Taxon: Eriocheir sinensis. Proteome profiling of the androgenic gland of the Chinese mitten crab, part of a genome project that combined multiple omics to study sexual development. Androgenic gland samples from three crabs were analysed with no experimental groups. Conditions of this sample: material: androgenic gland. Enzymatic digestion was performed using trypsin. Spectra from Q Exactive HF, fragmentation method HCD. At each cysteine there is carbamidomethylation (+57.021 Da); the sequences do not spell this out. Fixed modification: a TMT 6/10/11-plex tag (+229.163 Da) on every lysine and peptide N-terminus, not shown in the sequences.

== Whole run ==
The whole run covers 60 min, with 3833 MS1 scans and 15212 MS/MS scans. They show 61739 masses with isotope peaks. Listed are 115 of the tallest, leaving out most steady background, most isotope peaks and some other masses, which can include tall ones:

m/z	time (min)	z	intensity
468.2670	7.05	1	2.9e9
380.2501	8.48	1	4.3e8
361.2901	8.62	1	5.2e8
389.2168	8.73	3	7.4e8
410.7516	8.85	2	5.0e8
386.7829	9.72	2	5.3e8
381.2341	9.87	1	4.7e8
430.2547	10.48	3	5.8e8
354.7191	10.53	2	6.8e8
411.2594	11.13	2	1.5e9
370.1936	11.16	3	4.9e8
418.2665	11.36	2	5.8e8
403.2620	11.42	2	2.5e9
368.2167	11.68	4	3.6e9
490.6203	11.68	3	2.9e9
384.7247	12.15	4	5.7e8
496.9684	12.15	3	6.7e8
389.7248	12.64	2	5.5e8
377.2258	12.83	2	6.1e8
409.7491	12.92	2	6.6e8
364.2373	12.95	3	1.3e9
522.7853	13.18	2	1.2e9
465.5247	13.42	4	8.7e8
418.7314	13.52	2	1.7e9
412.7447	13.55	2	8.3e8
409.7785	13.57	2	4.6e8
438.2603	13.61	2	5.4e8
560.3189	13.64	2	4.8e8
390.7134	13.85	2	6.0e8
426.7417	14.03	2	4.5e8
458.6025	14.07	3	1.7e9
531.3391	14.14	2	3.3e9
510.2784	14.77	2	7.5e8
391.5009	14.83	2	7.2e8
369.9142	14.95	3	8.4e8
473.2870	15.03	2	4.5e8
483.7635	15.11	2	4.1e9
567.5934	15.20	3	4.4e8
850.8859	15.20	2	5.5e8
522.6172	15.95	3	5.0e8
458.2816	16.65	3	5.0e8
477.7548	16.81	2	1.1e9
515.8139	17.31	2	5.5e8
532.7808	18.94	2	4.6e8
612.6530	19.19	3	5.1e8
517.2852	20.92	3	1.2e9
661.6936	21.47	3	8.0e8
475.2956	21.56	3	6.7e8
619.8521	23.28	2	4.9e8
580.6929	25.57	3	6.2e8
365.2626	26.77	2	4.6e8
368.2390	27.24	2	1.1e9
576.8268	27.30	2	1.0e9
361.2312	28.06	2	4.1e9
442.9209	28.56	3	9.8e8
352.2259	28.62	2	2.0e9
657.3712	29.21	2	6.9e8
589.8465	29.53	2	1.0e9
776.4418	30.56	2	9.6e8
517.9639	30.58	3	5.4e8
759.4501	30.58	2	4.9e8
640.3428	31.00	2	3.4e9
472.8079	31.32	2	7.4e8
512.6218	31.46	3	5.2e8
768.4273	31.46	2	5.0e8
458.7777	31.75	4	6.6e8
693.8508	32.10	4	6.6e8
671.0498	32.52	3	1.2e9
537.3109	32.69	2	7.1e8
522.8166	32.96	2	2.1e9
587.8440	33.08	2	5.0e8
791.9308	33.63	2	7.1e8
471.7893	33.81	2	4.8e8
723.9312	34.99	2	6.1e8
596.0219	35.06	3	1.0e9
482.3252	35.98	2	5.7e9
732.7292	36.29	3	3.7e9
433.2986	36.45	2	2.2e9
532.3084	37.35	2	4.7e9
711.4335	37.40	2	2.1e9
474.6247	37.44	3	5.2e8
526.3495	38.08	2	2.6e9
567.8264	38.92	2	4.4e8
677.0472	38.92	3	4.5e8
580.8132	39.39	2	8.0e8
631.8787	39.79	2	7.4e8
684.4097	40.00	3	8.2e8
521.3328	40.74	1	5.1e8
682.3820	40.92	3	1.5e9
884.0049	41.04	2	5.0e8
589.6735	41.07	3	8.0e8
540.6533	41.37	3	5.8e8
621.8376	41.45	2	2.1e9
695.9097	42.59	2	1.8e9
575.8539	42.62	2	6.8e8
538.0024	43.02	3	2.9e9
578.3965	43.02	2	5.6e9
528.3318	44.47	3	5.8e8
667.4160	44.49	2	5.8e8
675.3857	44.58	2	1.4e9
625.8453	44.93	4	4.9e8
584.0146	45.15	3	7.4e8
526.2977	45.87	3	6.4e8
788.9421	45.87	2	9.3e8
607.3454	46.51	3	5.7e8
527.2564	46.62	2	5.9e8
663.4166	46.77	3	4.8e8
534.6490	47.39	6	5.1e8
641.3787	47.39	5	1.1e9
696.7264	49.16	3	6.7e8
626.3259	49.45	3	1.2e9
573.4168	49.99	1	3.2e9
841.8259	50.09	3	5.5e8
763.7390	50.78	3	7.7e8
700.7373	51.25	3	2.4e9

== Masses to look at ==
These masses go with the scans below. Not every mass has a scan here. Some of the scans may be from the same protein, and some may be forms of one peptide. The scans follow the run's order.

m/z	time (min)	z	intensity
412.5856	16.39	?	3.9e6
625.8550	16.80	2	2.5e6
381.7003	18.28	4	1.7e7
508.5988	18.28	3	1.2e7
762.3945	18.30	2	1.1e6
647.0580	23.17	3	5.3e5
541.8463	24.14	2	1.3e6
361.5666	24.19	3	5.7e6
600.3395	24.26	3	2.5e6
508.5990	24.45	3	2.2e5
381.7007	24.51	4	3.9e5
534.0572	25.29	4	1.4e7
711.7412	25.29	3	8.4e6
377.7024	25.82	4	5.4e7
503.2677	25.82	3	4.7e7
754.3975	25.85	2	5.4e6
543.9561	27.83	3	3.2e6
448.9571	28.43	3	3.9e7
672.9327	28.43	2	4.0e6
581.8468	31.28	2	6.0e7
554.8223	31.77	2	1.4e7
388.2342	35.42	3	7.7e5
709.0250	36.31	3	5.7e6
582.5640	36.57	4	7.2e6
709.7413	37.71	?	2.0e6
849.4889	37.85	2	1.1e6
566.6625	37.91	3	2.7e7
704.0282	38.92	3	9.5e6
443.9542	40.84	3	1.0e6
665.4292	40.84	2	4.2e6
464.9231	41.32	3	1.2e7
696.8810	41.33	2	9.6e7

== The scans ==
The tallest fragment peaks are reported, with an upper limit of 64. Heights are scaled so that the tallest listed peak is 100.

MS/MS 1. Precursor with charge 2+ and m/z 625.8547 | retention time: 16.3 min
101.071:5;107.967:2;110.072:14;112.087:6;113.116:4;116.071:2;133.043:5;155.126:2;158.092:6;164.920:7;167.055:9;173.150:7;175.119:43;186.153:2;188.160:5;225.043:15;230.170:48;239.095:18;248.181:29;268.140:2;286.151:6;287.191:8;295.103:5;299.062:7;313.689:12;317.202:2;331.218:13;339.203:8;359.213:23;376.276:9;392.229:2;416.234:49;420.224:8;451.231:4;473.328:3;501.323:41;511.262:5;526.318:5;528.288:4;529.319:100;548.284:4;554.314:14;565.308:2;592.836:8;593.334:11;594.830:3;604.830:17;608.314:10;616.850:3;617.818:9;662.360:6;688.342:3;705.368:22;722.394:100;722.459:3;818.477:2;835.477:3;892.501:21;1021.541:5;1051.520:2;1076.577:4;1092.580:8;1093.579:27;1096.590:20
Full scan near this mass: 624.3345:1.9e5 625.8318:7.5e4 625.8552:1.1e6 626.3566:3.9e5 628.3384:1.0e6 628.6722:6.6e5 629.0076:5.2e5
Best hit: EGIPPPQQR
Confidence: 95%
Source protein: Ubiquitin-like protein NEDD8 (NEDD8, A0A3T0JLT4, Eriocheir sinensis)
Labelled peaks: 101.071 [immonium Q], 112.087 [immonium R-NH3], 158.092 [y1-NH3], 175.119 [y1], 230.170 [cleaved tag], 286.151 [y2-NH3], 331.218 [a1], 359.213 [b1], 416.234 [b2], 420.224 [internal PPPQ], 451.231 [internal PPQQ], 501.323 [a3], 511.262 [y4-NH3], 528.288 [y4], 529.319 [b3], 548.284 [internal PPPQQ], 608.314 [y5-NH3], 616.850 [p-H2O++], 705.368 [y6-NH3], 722.394 [y6], 835.477 [y7], 892.501 [y8]

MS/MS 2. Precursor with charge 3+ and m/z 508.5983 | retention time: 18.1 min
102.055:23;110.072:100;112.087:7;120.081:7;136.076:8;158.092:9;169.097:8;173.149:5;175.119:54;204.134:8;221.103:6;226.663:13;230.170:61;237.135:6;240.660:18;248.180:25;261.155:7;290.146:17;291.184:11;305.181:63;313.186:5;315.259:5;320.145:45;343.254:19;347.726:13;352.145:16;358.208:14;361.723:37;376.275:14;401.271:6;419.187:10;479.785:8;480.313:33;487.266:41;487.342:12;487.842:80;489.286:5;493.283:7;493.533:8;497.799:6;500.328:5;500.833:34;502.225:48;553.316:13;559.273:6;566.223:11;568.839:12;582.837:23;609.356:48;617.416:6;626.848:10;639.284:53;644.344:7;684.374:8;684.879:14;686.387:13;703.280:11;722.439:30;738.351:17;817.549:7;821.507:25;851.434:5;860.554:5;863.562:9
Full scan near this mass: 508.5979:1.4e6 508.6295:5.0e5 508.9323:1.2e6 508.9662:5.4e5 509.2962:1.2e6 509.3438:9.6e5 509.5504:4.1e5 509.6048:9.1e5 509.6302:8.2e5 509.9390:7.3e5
Best hit: IHELVHM[Oxidation]EDR
Confidence: 99%
Source protein: Cryptocyanin (A0A0A6ZD98, Eriocheir sinensis)
Labelled peaks: 102.055 [immonium E], 110.072 [immonium H], 112.087 [immonium R-NH3], 158.092 [y1-NH3], 175.119 [y1], 230.170 [cleaved tag], 237.135 [internal VH], 240.660 [b2++], 290.146 [y2], 305.181 [b3++], 315.259 [a1], 320.145 [y5-CH4SO++], 343.254 [b1], 352.145 [y5++], 361.723 [b4++], 419.187 [y3], 479.785 [b6++], 480.313 [b2], 487.266 [p-CH4SO+++], 502.225 [y4-CH4SO], 566.223 [y4], 609.356 [b3], 639.284 [y5-CH4SO], 703.280 [y5], 722.439 [b4], 738.351 [y6-CH4SO], 821.507 [b5], 851.434 [y7-CH4SO]

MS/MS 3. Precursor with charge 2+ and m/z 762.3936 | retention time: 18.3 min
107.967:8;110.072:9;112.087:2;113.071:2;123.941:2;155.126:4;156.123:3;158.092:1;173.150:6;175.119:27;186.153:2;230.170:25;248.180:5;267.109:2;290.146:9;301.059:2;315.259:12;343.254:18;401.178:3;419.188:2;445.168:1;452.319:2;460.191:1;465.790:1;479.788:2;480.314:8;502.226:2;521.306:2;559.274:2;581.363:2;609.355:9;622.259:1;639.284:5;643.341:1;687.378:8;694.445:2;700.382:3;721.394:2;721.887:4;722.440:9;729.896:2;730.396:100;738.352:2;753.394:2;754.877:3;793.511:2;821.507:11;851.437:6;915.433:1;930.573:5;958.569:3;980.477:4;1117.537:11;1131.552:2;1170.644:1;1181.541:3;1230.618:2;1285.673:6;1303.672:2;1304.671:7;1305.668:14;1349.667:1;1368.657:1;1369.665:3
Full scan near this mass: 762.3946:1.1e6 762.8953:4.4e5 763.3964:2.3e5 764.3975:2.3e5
Same neutral mass as scan 2, in a different charge state and at about the same time. Shared peaks include that scan's b2, b3, b4, b5, b6++, y1, y2 and y3.
Best hit: IHELVHM[Oxidation]EDR
Confidence: 99%
Source protein: Cryptocyanin (A0A0A6ZD98, Eriocheir sinensis)
Labelled peaks: 110.072 [immonium H], 112.087 [immonium R-NH3], 158.092 [y1-NH3], 175.119 [y1], 230.170 [cleaved tag], 290.146 [y2], 315.259 [a1], 343.254 [b1], 401.178 [y3-H2O], 419.188 [y3], 452.319 [a2], 479.788 [b6++], 480.314 [b2], 502.226 [y4-CH4SO], 581.363 [a3], 609.355 [b3], 639.284 [y5-CH4SO], 694.445 [a4], 722.440 [b4], 730.396 [p-CH4SO++], 738.352 [y6-CH4SO], 753.394 [p-H2O++], 793.511 [a5], 821.507 [b5], 851.437 [y7-CH4SO], 915.433 [y7], 930.573 [a6], 958.569 [b6], 980.477 [y8-CH4SO], 1117.537 [y9-CH4SO], 1170.644 [b8-CH4SO], 1181.541 [y9], 1285.673 [b9-CH4SO], 1349.667 [b9]

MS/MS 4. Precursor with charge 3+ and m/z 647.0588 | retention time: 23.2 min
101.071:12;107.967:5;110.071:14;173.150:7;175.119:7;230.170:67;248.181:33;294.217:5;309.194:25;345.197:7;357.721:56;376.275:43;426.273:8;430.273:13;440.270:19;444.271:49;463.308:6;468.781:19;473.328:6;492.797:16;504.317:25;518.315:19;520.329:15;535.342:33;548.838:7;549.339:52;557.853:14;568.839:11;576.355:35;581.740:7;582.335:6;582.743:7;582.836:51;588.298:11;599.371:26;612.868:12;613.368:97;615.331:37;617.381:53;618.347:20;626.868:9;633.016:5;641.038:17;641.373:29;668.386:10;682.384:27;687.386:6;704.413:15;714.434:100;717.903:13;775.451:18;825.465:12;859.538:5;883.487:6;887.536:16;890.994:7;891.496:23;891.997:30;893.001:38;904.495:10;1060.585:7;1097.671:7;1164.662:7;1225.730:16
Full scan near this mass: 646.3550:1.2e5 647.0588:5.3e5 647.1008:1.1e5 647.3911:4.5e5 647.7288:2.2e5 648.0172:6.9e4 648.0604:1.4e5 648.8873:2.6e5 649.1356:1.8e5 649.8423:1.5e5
Best hit: not identified

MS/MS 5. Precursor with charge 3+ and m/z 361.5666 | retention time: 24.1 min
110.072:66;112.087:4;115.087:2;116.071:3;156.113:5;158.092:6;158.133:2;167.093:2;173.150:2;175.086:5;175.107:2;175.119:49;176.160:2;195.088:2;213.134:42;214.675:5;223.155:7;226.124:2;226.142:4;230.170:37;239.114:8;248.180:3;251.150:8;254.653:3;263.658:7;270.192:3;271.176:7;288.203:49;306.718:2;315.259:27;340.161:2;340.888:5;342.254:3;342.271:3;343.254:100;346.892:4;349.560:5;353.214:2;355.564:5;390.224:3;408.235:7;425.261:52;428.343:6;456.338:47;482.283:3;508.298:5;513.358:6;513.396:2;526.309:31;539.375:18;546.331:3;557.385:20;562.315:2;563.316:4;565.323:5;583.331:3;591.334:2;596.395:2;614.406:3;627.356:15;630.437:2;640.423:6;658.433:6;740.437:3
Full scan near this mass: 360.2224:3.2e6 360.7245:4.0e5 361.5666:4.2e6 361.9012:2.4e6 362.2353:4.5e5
Best hit: ILTTRLH
Confidence: 85%
Labelled peaks: 110.072 [immonium H], 112.087 [immonium R-NH3], 213.134 [y3++], 230.170 [cleaved tag], 251.150 [y2-H2O], 254.653 [y4-H2O++], 263.658 [y4++], 270.192 [internal RL], 315.259 [a1], 343.254 [b1], 355.564 [p-H2O+++], 408.235 [y3-NH3], 425.261 [y3], 428.343 [a2], 456.338 [b2], 508.298 [y4-H2O], 526.309 [y4], 539.375 [b3-H2O], 557.385 [b3], 627.356 [y5], 630.437 [a4], 640.423 [b4-H2O], 658.433 [b4], 740.437 [y6]

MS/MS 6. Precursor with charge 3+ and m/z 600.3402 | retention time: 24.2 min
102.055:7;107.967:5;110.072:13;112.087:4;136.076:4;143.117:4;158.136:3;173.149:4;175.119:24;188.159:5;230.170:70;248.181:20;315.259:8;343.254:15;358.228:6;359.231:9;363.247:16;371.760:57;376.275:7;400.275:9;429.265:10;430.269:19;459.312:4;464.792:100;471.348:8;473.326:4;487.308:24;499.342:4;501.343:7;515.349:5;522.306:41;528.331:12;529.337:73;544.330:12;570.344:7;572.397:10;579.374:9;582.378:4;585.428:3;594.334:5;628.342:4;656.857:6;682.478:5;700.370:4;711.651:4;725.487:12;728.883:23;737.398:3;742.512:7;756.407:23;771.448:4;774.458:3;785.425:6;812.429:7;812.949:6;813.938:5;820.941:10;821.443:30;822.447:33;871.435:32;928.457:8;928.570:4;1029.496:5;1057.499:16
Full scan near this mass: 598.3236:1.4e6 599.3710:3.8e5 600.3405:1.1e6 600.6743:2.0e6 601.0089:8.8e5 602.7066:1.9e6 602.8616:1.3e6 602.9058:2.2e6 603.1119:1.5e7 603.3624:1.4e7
Best hit: LGSGPDN[Deamidated]GEPIKR
Confidence: 99%
Source protein: non-specific serine/threonine protein kinase (A0A4D6K622, Eriocheir sinensis)
Labelled peaks: 102.055 [immonium E], 112.087 [immonium R-NH3], 175.119 [y1], 230.170 [cleaved tag], 315.259 [a1], 343.254 [b1], 363.247 [y4-NH3++], 371.760 [y4++], 400.275 [b2], 459.312 [a3], 464.792 [y6++], 471.348 [internal IK], 487.308 [b3], 515.349 [y2-NH3], 522.306 [y7++], 544.330 [b4], 594.334 [p-H2O+++], 628.342 [y9++], 656.857 [y10++], 700.370 [y11++], 725.487 [y4-NH3], 728.883 [y12++], 742.512 [y4], 756.407 [b6], 812.949 [b12++], 871.435 [b7], 928.457 [b8], 928.570 [y6], 1057.499 [b9]

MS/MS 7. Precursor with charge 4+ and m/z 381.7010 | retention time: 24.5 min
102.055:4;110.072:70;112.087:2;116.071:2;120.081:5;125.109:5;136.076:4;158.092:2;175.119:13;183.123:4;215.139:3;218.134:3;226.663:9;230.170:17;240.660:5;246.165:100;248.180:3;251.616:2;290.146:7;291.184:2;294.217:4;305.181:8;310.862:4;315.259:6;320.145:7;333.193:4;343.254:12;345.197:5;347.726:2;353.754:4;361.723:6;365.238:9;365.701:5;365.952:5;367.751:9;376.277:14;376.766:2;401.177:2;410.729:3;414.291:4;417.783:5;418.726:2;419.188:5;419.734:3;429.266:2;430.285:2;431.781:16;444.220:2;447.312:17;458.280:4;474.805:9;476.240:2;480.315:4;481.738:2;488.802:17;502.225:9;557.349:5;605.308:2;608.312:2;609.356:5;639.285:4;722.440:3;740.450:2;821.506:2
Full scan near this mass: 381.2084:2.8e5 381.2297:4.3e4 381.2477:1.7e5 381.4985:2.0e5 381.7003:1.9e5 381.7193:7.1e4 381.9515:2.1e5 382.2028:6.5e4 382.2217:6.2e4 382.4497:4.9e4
The same neutral mass as scan 2, in a different charge state, but 6 min later. The peaks in common include that scan's b3, b3++, b4, b4++, b5, y1, y2 and y3.
Best hit: IHELVHM[Oxidation]EDR
Confidence: 99%
Source protein: Cryptocyanin (A0A0A6ZD98, Eriocheir sinensis)
Labelled peaks: 102.055 [immonium E], 110.072 [immonium H], 112.087 [immonium R-NH3], 158.092 [y1-NH3], 175.119 [y1], 230.170 [cleaved tag], 240.660 [b2++], 290.146 [y2], 305.181 [b3++], 315.259 [a1], 343.254 [b1], 361.723 [b4++], 365.701 [p-CH4SO++++], 365.952 [p-CH4SO++++ iso1], 401.177 [y3-H2O], 419.188 [y3], 480.315 [b2], 502.225 [y4-CH4SO], 609.356 [b3], 639.285 [y5-CH4SO], 722.440 [b4], 821.506 [b5]

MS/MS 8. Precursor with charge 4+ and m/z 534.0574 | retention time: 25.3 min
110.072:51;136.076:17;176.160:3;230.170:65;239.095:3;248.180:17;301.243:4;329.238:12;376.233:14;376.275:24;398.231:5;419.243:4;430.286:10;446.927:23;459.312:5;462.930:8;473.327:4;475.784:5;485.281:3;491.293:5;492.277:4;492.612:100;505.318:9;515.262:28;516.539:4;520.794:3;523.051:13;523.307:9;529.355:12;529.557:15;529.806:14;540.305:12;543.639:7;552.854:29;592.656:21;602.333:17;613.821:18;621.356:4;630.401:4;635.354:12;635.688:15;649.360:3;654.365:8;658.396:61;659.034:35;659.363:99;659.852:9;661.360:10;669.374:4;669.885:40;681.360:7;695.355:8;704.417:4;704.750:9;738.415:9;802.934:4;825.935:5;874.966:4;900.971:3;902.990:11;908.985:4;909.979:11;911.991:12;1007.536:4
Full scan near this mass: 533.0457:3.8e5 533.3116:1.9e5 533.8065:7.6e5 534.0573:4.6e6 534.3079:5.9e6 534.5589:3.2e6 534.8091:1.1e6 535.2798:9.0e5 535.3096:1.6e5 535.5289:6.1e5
Best hit: VTVEHPDKLEEK with a sodium ion in place of a proton (+21.982 Da) (unlocalised)
Confidence: 90%
Source protein: Maltose/maltodextrin-binding periplasmic protein (malE, P0AEX9, Escherichia coli)
Labelled peaks: 110.072 [immonium H], 230.170 [cleaved tag], 301.243 [a1], 329.238 [b1], 376.275 [y1], 398.231 [b5++], 430.286 [b2], 446.927 [y7+++], 462.930 [b8+++], 492.612 [y8+++], 505.318 [y2], 515.262 [b7++], 529.355 [b3], 529.557 [p-H2O++++], 529.806 [p-NH3++++], 543.639 [b10+++], 552.854 [y5++], 602.333 [y11+++], 621.356 [y6++], 630.401 [a4], 658.396 [b4], 669.885 [y7++], 738.415 [y8++], 802.934 [y9++], 902.990 [y11++]

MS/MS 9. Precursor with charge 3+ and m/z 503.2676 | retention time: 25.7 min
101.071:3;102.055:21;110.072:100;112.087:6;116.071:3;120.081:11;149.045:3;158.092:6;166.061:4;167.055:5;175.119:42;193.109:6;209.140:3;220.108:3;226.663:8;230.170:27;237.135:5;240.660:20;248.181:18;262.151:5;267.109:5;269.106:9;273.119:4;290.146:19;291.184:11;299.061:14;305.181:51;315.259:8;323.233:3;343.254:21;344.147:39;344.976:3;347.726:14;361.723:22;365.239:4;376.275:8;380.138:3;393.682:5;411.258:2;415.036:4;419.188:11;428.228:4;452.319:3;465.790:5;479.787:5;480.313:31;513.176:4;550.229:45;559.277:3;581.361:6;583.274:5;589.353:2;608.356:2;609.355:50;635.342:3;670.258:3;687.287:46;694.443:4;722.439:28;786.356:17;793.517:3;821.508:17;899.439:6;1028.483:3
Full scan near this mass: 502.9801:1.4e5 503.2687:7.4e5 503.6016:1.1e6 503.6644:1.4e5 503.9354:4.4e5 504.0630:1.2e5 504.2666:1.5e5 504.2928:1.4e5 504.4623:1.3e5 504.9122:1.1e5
Relative to scan 3, the neutral mass is about 15.99 Da lighter. The peaks in common include scan 3's b2, b3, b4, b5, b6++, y1, y2 and y3. Shifted by that mass: that scan's y7 to 899.439.
Best hit: IHELVHMEDR
Confidence: 99%
Source protein: Cryptocyanin (A0A0A6ZD98, Eriocheir sinensis)
Labelled peaks: 102.055 [immonium E], 110.072 [immonium H], 112.087 [immonium R-NH3], 158.092 [y1-NH3], 175.119 [y1], 209.140 [internal VH-CO], 230.170 [cleaved tag], 237.135 [internal VH], 240.660 [b2++], 267.109 [internal HE], 269.106 [internal HM], 273.119 [y2-NH3], 290.146 [y2], 305.181 [b3++], 315.259 [a1], 343.254 [b1], 344.147 [y5++], 361.723 [b4++], 393.682 [y6++], 411.258 [b5++], 419.188 [y3], 452.319 [a2], 479.787 [b6++], 480.313 [b2], 513.176 [internal HMED], 550.229 [y4], 581.361 [a3], 583.274 [y9++], 609.355 [b3], 670.258 [y5-NH3], 687.287 [y5], 694.443 [a4], 722.439 [b4], 786.356 [y6], 793.517 [a5], 821.508 [b5], 899.439 [y7], 1028.483 [y8]

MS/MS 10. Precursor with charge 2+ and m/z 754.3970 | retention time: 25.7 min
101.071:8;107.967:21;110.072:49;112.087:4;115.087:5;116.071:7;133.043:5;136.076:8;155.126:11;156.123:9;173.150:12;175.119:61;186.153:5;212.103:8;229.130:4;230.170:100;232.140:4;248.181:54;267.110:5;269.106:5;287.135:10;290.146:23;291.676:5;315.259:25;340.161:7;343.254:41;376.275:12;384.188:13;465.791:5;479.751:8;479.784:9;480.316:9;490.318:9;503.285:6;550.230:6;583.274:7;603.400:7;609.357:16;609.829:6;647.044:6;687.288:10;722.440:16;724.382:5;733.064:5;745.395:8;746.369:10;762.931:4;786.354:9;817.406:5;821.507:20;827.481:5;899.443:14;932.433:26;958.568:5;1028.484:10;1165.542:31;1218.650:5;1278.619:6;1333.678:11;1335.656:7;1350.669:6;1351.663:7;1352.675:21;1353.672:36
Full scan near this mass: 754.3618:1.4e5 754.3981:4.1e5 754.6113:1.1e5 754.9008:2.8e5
Same neutral mass as scan 9, at another charge and at about the same time. The peaks in common include scan 9's y1, y2, y4, y5, y6, y7, y8 and y9++.
Best hit: IHELVHMEDR
Confidence: 99%
Source protein: Cryptocyanin (A0A0A6ZD98, Eriocheir sinensis)
Labelled peaks: 110.072 [immonium H], 112.087 [immonium R-NH3], 175.119 [y1], 230.170 [cleaved tag], 267.110 [internal HE], 269.106 [internal HM], 290.146 [y2], 315.259 [a1], 343.254 [b1], 479.784 [b6++], 480.316 [b2], 550.230 [y4], 583.274 [y9++], 609.357 [b3], 609.829 [b8++], 687.288 [y5], 722.440 [b4], 745.395 [p-H2O++], 786.354 [y6], 821.507 [b5], 899.443 [y7], 958.568 [b6], 1028.484 [y8], 1165.542 [y9], 1218.650 [b8], 1333.678 [b9]

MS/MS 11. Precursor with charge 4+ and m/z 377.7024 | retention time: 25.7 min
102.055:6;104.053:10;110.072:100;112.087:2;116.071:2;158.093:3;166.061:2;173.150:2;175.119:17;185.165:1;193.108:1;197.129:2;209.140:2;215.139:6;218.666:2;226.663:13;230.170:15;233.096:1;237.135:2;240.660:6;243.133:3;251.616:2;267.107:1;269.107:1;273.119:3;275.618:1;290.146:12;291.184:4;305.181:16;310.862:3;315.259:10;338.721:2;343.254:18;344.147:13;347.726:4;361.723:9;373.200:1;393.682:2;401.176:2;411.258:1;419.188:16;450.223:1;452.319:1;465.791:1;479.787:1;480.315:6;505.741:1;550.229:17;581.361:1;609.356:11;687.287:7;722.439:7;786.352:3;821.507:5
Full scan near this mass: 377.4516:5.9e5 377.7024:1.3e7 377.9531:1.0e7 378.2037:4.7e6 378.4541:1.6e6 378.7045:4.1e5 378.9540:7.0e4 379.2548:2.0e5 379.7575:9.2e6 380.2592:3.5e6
Same neutral mass as scan 9, at another charge and at about the same time. Shared peaks include scan 9's y1, y2, y3, y4, y5, y5++, y6 and y6++.
Best hit: IHELVHMEDR
Confidence: 99%
Source protein: Cryptocyanin (A0A0A6ZD98, Eriocheir sinensis)
Labelled peaks: 102.055 [immonium E], 104.053 [immonium M], 110.072 [immonium H], 112.087 [immonium R-NH3], 158.093 [y1-NH3], 175.119 [y1], 209.140 [internal VH-CO], 215.139 [internal EL-CO], 230.170 [cleaved tag], 237.135 [internal VH], 240.660 [b2++], 243.133 [internal EL], 267.107 [y4-NH3++], 269.107 [internal HM], 273.119 [y2-NH3], 275.618 [y4++], 290.146 [y2], 305.181 [b3++], 315.259 [a1], 343.254 [b1], 344.147 [y5++], 361.723 [b4++], 373.200 [p-H2O++++], 393.682 [y6++], 401.176 [y3-H2O], 411.258 [b5++], 419.188 [y3], 450.223 [y7++], 452.319 [a2], 479.787 [b6++], 480.315 [b2], 505.741 [y8-H2O++], 550.229 [y4], 581.361 [a3], 609.356 [b3], 687.287 [y5], 722.439 [b4], 786.352 [y6], 821.507 [b5]

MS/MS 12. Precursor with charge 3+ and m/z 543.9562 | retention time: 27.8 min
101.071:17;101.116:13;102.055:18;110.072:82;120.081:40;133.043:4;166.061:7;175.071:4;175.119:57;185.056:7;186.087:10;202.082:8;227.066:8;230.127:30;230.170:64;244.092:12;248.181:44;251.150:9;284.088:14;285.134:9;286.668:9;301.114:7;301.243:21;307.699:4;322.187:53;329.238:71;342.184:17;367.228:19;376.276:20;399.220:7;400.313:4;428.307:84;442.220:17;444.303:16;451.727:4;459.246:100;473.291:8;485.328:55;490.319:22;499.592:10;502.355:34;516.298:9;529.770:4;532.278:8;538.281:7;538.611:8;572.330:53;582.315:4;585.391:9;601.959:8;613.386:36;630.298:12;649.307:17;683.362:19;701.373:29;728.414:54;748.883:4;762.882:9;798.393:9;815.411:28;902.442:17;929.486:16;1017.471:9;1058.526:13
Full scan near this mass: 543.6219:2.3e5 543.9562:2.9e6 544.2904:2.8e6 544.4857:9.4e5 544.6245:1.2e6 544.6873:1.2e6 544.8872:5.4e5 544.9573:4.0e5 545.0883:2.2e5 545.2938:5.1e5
Best hit: VVGQDSNEIHFR
Confidence: 99%
Source protein: Small ubiquitin-related modifier (F4YZJ0, Eriocheir sinensis)
Labelled peaks: 101.071 [immonium Q], 102.055 [immonium E], 110.072 [immonium H], 120.081 [immonium F], 175.119 [y1], 186.087 [internal GQ], 202.082 [internal SN], 230.127 [y3++], 230.170 [cleaved tag], 244.092 [internal QD], 251.150 [internal IH], 285.134 [internal HF], 286.668 [y4++], 301.114 [internal GQD], 301.243 [a1], 322.187 [y2], 329.238 [b1], 342.184 [y5-H2O++], 400.313 [a2], 428.307 [b2], 442.220 [y3-NH3], 451.727 [y7++], 459.246 [y3], 485.328 [b3], 538.281 [p-NH3+++], 538.611 [p-NH3+++ iso1], 572.330 [y4], 585.391 [a4], 613.386 [b4], 683.362 [y5-H2O], 701.373 [y5], 728.414 [b5], 798.393 [y6-NH3], 815.411 [y6], 902.442 [y7], 929.486 [b7], 1017.471 [y8], 1058.526 [b8]

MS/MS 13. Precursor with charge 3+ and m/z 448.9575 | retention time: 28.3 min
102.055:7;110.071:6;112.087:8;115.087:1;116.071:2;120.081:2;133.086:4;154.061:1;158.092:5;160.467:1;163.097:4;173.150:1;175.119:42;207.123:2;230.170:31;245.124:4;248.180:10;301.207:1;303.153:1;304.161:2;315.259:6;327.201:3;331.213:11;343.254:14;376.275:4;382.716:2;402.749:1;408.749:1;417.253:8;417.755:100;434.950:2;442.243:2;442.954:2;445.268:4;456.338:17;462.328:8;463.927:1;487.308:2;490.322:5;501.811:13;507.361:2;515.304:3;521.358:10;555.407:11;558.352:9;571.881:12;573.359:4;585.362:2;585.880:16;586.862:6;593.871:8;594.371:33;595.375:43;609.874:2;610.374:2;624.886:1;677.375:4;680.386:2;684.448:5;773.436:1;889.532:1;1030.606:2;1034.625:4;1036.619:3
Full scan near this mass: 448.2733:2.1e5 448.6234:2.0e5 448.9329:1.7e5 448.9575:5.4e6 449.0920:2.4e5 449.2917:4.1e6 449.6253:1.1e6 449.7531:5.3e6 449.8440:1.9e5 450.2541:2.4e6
Best hit: LLVEKER
Confidence: 98%
Source protein: Heat shock protein 83 (I6LKT2, Eriocheir sinensis)
Labelled peaks: 102.055 [immonium E], 112.087 [immonium R-NH3], 158.092 [y1-NH3], 175.119 [y1], 230.170 [cleaved tag], 304.161 [y2], 315.259 [a1], 331.213 [y3++], 343.254 [b1], 442.954 [p-H2O+++], 445.268 [y5++], 456.338 [b2], 501.811 [y6++], 521.358 [b5++], 555.407 [b3], 585.880 [b6++], 684.448 [b4], 773.436 [y4-NH3], 889.532 [y5]

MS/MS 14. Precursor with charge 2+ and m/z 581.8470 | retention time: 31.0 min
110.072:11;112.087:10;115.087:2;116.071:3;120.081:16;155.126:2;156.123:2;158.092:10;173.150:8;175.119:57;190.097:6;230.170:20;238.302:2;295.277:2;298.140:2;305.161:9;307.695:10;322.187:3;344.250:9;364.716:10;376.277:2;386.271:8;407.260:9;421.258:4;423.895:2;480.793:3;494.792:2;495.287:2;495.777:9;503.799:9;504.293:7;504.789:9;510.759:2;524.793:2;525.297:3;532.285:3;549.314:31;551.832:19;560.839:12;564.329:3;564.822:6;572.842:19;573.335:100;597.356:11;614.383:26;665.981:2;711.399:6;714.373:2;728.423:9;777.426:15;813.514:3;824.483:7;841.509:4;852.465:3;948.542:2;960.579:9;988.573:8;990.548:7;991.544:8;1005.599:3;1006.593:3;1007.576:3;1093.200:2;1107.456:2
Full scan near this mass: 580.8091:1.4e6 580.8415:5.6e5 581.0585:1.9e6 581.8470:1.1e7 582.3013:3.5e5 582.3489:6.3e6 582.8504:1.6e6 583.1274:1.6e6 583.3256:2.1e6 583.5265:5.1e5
Best hit: RIDNIFR
Confidence: 85%
Source protein: Cryptocyanin (A0A0A6ZD98, Eriocheir sinensis)
Labelled peaks: 112.087 [immonium R-NH3], 120.081 [immonium F], 158.092 [y1-NH3], 175.119 [y1], 230.170 [cleaved tag], 305.161 [y2-NH3], 322.187 [y2], 364.716 [b4++], 386.271 [b1], 421.258 [b5++], 494.792 [b6++], 532.285 [y4-NH3], 549.314 [y4], 572.842 [p-H2O++], 573.335 [p-NH3++], 597.356 [b3-NH3], 614.383 [b3], 711.399 [b4-NH3], 728.423 [b4], 777.426 [y6], 813.514 [a5], 824.483 [b5-NH3], 841.509 [b5], 960.579 [a6], 988.573 [b6]

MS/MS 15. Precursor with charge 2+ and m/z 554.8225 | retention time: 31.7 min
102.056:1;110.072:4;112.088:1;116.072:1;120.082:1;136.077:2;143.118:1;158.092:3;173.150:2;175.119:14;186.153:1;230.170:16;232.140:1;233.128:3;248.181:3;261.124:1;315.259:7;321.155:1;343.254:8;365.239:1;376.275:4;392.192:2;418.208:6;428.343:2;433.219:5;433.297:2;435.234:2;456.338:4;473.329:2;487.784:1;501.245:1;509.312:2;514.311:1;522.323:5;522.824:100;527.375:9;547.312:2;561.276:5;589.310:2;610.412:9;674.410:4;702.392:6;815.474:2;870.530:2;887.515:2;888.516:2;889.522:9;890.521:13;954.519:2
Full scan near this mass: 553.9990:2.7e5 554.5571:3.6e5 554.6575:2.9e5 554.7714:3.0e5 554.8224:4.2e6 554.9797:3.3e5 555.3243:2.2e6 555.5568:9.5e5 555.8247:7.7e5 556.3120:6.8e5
Best hit: ILAM[Oxidation]PYR
Confidence: 95%
Source protein: Cryptocyanin (A0A0A6ZD98, Eriocheir sinensis)
Labelled peaks: 112.088 [immonium R-NH3], 136.077 [immonium Y], 158.092 [y1-NH3], 175.119 [y1], 230.170 [cleaved tag], 315.259 [a1], 321.155 [y2-NH3], 343.254 [b1], 418.208 [y3-NH3], 428.343 [a2], 435.234 [y3], 456.338 [b2], 522.824 [p-CH4SO++], 527.375 [b3], 589.310 [y5-CH4SO], 610.412 [b4-CH4SO], 674.410 [b4], 702.392 [y6-CH4SO], 870.530 [b6-CH4SO]

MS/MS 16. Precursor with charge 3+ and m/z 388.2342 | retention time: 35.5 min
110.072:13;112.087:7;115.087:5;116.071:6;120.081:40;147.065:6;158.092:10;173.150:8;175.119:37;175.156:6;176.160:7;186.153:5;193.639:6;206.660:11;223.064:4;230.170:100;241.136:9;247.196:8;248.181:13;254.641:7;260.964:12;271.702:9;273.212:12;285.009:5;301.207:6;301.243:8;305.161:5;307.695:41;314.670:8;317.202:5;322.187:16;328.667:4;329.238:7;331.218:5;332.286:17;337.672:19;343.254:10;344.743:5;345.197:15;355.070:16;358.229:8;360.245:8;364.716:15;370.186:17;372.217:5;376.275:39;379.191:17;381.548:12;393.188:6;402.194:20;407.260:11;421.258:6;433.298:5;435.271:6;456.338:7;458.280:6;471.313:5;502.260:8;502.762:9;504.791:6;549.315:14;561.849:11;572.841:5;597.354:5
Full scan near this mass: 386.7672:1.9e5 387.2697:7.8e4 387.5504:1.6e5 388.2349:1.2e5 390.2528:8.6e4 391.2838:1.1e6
The same neutral mass as scan 14, at another charge, but 4 min later. Shared peaks include that scan's b4++, b5++, y1, y2 and y4.
Best hit: RIDNIFR
Confidence: 95%
Source protein: Cryptocyanin (A0A0A6ZD98, Eriocheir sinensis)
Labelled peaks: 112.087 [immonium R-NH3], 120.081 [immonium F], 158.092 [y1-NH3], 175.119 [y1], 193.639 [b1++], 230.170 [cleaved tag], 305.161 [y2-NH3], 307.695 [b3++], 322.187 [y2], 364.716 [b4++], 421.258 [b5++], 435.271 [y3], 549.315 [y4], 597.354 [b3-NH3]

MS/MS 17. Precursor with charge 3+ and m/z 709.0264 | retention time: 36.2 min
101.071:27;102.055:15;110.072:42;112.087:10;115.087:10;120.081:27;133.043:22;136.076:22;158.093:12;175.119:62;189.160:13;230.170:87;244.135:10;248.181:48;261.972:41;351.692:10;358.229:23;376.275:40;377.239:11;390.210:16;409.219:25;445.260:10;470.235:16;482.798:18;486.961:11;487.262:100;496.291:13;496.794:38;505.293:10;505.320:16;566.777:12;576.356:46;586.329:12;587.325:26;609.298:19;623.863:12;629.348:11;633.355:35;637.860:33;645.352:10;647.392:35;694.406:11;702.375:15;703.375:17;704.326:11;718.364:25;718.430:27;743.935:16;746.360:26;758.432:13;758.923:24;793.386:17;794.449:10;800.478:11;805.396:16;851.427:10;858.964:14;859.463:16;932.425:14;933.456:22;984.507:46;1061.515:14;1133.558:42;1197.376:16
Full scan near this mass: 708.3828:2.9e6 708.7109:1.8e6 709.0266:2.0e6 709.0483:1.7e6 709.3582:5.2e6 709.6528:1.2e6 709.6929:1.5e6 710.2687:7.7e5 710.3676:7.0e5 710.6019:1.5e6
Best hit: IEDMSQQAQM[Oxidation]AAAEK
Confidence: 99%
Source protein: Nascent polypeptide-associated complex alpha (NACA, A0A0S2SWB2, Eriocheir sinensis)
Labelled peaks: 101.071 [immonium Q], 102.055 [immonium E], 230.170 [cleaved tag], 376.275 [y1], 505.320 [y2], 576.356 [y3], 587.325 [b3], 647.392 [y4], 718.364 [b4], 718.430 [y5], 805.396 [b5], 933.456 [b6], 1061.515 [b7]

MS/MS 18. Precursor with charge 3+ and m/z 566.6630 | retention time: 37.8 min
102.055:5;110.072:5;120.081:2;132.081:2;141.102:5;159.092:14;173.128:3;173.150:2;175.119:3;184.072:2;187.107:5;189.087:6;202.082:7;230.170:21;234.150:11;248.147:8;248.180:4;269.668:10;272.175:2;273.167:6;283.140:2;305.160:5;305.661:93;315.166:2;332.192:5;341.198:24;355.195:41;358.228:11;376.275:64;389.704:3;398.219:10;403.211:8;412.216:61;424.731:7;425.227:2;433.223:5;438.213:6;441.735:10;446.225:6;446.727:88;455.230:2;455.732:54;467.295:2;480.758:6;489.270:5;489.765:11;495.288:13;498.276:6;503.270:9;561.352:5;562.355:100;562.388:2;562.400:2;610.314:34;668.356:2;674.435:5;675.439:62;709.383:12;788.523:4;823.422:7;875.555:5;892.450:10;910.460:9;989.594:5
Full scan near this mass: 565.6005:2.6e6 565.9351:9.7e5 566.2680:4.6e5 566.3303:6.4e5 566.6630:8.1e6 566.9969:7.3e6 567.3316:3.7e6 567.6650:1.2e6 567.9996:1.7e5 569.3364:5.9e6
Best hit: QHDVNSLLWK
Confidence: 75%
Labelled peaks: 110.072 [immonium H], 159.092 [immonium W], 184.072 [internal NS-H2O], 202.082 [internal NS], 230.170 [cleaved tag], 248.147 [b2++], 273.167 [y2-NH3++], 305.661 [b3++], 315.166 [internal NSL], 355.195 [b4++], 358.228 [b1], 376.275 [y1], 403.211 [b5-H2O++], 412.216 [b5++], 446.727 [b6-H2O++], 455.732 [b6++], 467.295 [a2], 495.288 [b2], 503.270 [b7-H2O++], 562.355 [y2], 610.314 [b3], 675.439 [y3], 709.383 [b4], 788.523 [y4], 823.422 [b5], 875.555 [y5], 892.450 [b6-H2O], 910.460 [b6], 989.594 [y6]

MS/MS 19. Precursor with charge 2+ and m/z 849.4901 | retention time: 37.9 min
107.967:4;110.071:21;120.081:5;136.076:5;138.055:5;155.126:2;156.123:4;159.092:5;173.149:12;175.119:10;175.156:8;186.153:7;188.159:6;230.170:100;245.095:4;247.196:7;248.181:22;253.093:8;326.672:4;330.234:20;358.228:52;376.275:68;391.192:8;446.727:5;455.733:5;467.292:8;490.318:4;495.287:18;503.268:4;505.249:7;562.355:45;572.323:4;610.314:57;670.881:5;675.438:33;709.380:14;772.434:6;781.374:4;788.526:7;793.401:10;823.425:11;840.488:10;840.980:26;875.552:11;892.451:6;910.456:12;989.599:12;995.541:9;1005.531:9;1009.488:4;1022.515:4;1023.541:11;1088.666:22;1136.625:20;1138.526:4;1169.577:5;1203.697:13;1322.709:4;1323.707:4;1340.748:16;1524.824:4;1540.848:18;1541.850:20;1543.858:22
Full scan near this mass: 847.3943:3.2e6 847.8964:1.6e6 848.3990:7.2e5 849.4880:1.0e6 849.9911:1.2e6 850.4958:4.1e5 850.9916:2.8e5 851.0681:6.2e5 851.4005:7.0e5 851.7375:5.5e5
Best hit: QHDVNSLLWK
Confidence: 75%
Labelled peaks: 110.071 [immonium H], 159.092 [immonium W], 230.170 [cleaved tag], 253.093 [internal HD], 330.234 [a1], 358.228 [b1], 376.275 [y1], 446.727 [b6-H2O++], 455.733 [b6++], 467.292 [a2], 495.287 [b2], 503.268 [b7-H2O++], 562.355 [y2], 610.314 [b3], 670.881 [y9++], 675.438 [y3], 709.380 [b4], 788.526 [y4], 823.425 [b5], 840.488 [p-H2O++], 840.980 [p-NH3++], 875.552 [y5], 892.451 [b6-H2O], 910.456 [b6], 989.599 [y6], 995.541 [a7], 1005.531 [b7-H2O], 1023.541 [b7], 1088.666 [y7], 1136.625 [b8], 1203.697 [y8], 1322.709 [b9], 1323.707 [b9 iso1], 1340.748 [y9]

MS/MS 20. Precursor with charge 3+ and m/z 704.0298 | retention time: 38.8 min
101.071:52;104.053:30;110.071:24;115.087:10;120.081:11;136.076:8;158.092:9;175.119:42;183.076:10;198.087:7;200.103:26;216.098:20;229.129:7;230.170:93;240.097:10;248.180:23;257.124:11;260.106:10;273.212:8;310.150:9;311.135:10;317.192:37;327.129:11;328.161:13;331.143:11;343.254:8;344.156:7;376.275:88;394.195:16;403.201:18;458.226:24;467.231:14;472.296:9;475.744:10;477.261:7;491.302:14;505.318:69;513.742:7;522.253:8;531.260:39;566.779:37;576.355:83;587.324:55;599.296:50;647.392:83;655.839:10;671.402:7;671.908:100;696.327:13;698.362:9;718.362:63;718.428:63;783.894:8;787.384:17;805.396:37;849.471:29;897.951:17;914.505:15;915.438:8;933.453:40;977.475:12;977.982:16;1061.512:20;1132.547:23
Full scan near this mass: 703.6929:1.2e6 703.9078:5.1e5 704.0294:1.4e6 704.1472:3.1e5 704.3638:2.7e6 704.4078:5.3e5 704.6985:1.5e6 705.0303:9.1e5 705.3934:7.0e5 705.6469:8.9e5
Best hit: IEDMSQQAQMAAAEK via the M+1 peak
Confidence: 99%
Source protein: Nascent polypeptide-associated complex alpha (NACA, A0A0S2SWB2, Eriocheir sinensis)
Labelled peaks: 101.071 [immonium Q], 104.053 [immonium M], 198.087 [internal SQ-H2O], 200.103 [internal QA], 216.098 [internal SQ], 229.129 [internal QQ-CO], 230.170 [cleaved tag], 257.124 [internal QQ], 260.106 [internal QM], 328.161 [internal QQA], 331.143 [internal AQM], 343.254 [b1], 344.156 [internal SQQ], 376.275 [y1], 472.296 [b2], 505.318 [y2], 576.355 [y3], 587.324 [b3], 647.392 [y4], 718.362 [b4], 718.428 [y5], 787.384 [b5-H2O], 805.396 [b5], 849.471 [y6], 915.438 [b6-H2O], 933.453 [b6], 1061.512 [b7], 1132.547 [b8]

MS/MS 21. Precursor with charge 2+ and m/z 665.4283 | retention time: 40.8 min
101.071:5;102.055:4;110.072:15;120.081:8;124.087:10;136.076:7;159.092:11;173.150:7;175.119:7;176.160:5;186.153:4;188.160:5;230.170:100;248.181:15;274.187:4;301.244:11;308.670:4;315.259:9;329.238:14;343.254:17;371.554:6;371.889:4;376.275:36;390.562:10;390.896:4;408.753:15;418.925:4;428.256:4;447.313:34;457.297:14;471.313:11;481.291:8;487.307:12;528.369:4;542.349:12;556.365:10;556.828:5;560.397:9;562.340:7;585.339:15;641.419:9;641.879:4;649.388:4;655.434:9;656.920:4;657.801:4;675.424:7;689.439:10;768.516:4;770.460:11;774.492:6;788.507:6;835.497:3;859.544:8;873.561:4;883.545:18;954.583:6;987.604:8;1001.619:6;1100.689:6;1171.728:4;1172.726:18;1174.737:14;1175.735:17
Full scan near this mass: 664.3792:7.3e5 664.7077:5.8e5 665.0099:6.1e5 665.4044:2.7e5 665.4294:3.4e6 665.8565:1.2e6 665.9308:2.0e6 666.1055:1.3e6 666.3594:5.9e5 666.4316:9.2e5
Best hit: VQVVLDAK
Confidence: 99%
Source protein: Transformer 2d (A0A1L4FND2, Eriocheir sinensis)
Labelled peaks: 101.071 [immonium Q], 230.170 [cleaved tag], 301.244 [a1], 329.238 [b1], 376.275 [y1], 447.313 [y2], 457.297 [b2], 528.369 [a3], 556.365 [b3], 562.340 [y3], 655.434 [b4], 656.920 [p-NH3++], 675.424 [y4], 768.516 [b5], 774.492 [y5], 873.561 [y6], 883.545 [b6], 954.583 [b7], 1001.619 [y7]

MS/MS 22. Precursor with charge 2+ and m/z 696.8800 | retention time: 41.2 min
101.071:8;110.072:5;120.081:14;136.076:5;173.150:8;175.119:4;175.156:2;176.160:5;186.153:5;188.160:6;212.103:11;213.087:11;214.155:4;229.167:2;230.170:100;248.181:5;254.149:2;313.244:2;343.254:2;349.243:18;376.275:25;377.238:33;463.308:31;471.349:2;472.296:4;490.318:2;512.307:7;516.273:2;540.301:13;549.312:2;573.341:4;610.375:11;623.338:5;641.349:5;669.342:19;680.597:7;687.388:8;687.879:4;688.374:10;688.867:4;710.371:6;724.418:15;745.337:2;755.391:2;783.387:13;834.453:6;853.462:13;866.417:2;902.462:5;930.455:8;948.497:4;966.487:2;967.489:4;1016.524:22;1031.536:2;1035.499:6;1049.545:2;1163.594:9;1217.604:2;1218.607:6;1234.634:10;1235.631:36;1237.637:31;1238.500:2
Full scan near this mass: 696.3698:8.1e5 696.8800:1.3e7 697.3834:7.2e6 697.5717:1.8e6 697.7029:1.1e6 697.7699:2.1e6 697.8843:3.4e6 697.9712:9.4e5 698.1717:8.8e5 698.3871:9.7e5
Best hit: FYENFSK
Confidence: 99%
Source protein: Heat shock protein 83 (I6LKT2, Eriocheir sinensis)
Labelled peaks: 120.081 [immonium F], 136.076 [immonium Y], 230.170 [cleaved tag], 349.243 [a1], 376.275 [y1], 377.238 [b1], 463.308 [y2], 512.307 [a2], 540.301 [b2], 610.375 [y3], 641.349 [a3], 669.342 [b3], 687.879 [p-H2O++], 688.374 [p-NH3++], 724.418 [y4], 755.391 [a4], 783.387 [b4], 853.462 [y5], 902.462 [a5], 930.455 [b5], 1016.524 [y6]

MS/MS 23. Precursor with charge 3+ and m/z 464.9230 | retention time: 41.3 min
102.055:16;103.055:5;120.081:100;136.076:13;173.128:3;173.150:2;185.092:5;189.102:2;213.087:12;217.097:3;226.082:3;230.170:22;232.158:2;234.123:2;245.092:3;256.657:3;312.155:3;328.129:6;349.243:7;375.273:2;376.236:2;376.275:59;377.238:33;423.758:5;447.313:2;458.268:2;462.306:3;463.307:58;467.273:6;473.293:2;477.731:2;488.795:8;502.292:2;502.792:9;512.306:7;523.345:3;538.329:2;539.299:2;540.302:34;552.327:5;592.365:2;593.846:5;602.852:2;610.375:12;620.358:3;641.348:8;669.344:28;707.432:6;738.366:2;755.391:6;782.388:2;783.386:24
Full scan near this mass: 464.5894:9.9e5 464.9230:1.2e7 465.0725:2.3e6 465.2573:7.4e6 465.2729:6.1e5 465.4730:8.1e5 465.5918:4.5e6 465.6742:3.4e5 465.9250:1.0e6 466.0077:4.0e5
Same neutral mass as scan 22, in a different charge state and at about the same time. The peaks in common include scan 22's b1, b2, b3, b4, y1, y2 and y3.
Best hit: FYENFSK
Confidence: 98%
Source protein: Heat shock protein 83 (I6LKT2, Eriocheir sinensis)
Labelled peaks: 102.055 [immonium E], 120.081 [immonium F], 136.076 [immonium Y], 230.170 [cleaved tag], 232.158 [y2++], 349.243 [a1], 376.275 [y1], 377.238 [b1], 463.307 [y2], 512.306 [a2], 540.302 [b2], 592.365 [y3-H2O], 610.375 [y3], 641.348 [a3], 669.344 [b3], 755.391 [a4], 783.386 [b4]

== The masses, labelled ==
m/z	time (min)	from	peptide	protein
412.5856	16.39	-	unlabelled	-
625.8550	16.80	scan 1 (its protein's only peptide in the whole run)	EGIPPPQQR	NEDD8 (rests on one peptide)
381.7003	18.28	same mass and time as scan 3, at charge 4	IHELVHM[Oxidation]EDR	Cryptocyanin (A0A0A6ZD98)
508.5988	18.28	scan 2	IHELVHM[Oxidation]EDR	Cryptocyanin (A0A0A6ZD98)
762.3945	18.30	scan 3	IHELVHM[Oxidation]EDR	Cryptocyanin (A0A0A6ZD98)
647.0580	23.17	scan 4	unlabelled	-
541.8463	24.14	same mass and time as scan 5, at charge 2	ILTTRLH	-
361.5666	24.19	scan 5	ILTTRLH	-
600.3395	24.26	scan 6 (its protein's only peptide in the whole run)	LGSGPDN[Deamidated]GEPIKR	non-specific serine/threonine protein kinase (A0A4D6K622) (rests on one peptide)
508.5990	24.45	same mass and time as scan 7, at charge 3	IHELVHM[Oxidation]EDR	Cryptocyanin (A0A0A6ZD98)
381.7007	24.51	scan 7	IHELVHM[Oxidation]EDR	Cryptocyanin (A0A0A6ZD98)
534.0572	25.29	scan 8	VTVEHPDKLEEK and a sodium ion in place of a proton (+21.982 Da), position not fixed by the fragments	malE
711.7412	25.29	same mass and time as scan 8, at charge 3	VTVEHPDKLEEK plus a sodium ion in place of a proton (+21.982 Da), site not determined	malE
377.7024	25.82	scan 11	IHELVHMEDR	Cryptocyanin (A0A0A6ZD98)
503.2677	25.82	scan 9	IHELVHMEDR	Cryptocyanin (A0A0A6ZD98)
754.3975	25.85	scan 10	IHELVHMEDR	Cryptocyanin (A0A0A6ZD98)
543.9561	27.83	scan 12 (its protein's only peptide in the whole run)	VVGQDSNEIHFR	Small ubiquitin-related modifier (F4YZJ0) (rests on one peptide)
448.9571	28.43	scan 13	LLVEKER	Heat shock protein 83 (I6LKT2)
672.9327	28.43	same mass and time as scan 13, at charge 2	LLVEKER	Heat shock protein 83 (I6LKT2)
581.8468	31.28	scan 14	RIDNIFR	Cryptocyanin (A0A0A6ZD98)
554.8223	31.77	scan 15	ILAM[Oxidation]PYR	Cryptocyanin (A0A0A6ZD98)
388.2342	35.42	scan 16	RIDNIFR	Cryptocyanin (A0A0A6ZD98)
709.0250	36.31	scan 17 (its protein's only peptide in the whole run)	IEDMSQQAQM[Oxidation]AAAEK	NACA (rests on one peptide)
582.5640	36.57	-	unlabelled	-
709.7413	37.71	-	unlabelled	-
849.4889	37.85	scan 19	QHDVNSLLWK (uncertain)	-
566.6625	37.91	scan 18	QHDVNSLLWK (uncertain)	-
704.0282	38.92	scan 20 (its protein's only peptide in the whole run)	IEDMSQQAQMAAAEK via the M+1 peak	NACA (rests on one peptide)
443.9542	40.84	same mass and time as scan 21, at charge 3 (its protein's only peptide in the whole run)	VQVVLDAK	Transformer 2d (A0A1L4FND2) (rests on one peptide)
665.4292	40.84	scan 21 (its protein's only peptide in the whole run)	VQVVLDAK	Transformer 2d (A0A1L4FND2) (rests on one peptide)
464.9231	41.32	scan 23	FYENFSK	Heat shock protein 83 (I6LKT2)
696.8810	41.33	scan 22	FYENFSK	Heat shock protein 83 (I6LKT2)

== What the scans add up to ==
- Scans 2, 3, 7, 9, 10, 11, 14, 15 and 16: 3 peptides of Cryptocyanin (A0A0A6ZD98, Eriocheir sinensis). These scans cover residues 311-320, 411-417 and 506-512 of its 678 residues.
- Scans 13, 22 and 23: 2 peptides of Heat shock protein 83 (I6LKT2, Eriocheir sinensis). These scans cover residues 213-219 and 424-430 of its 718 residues.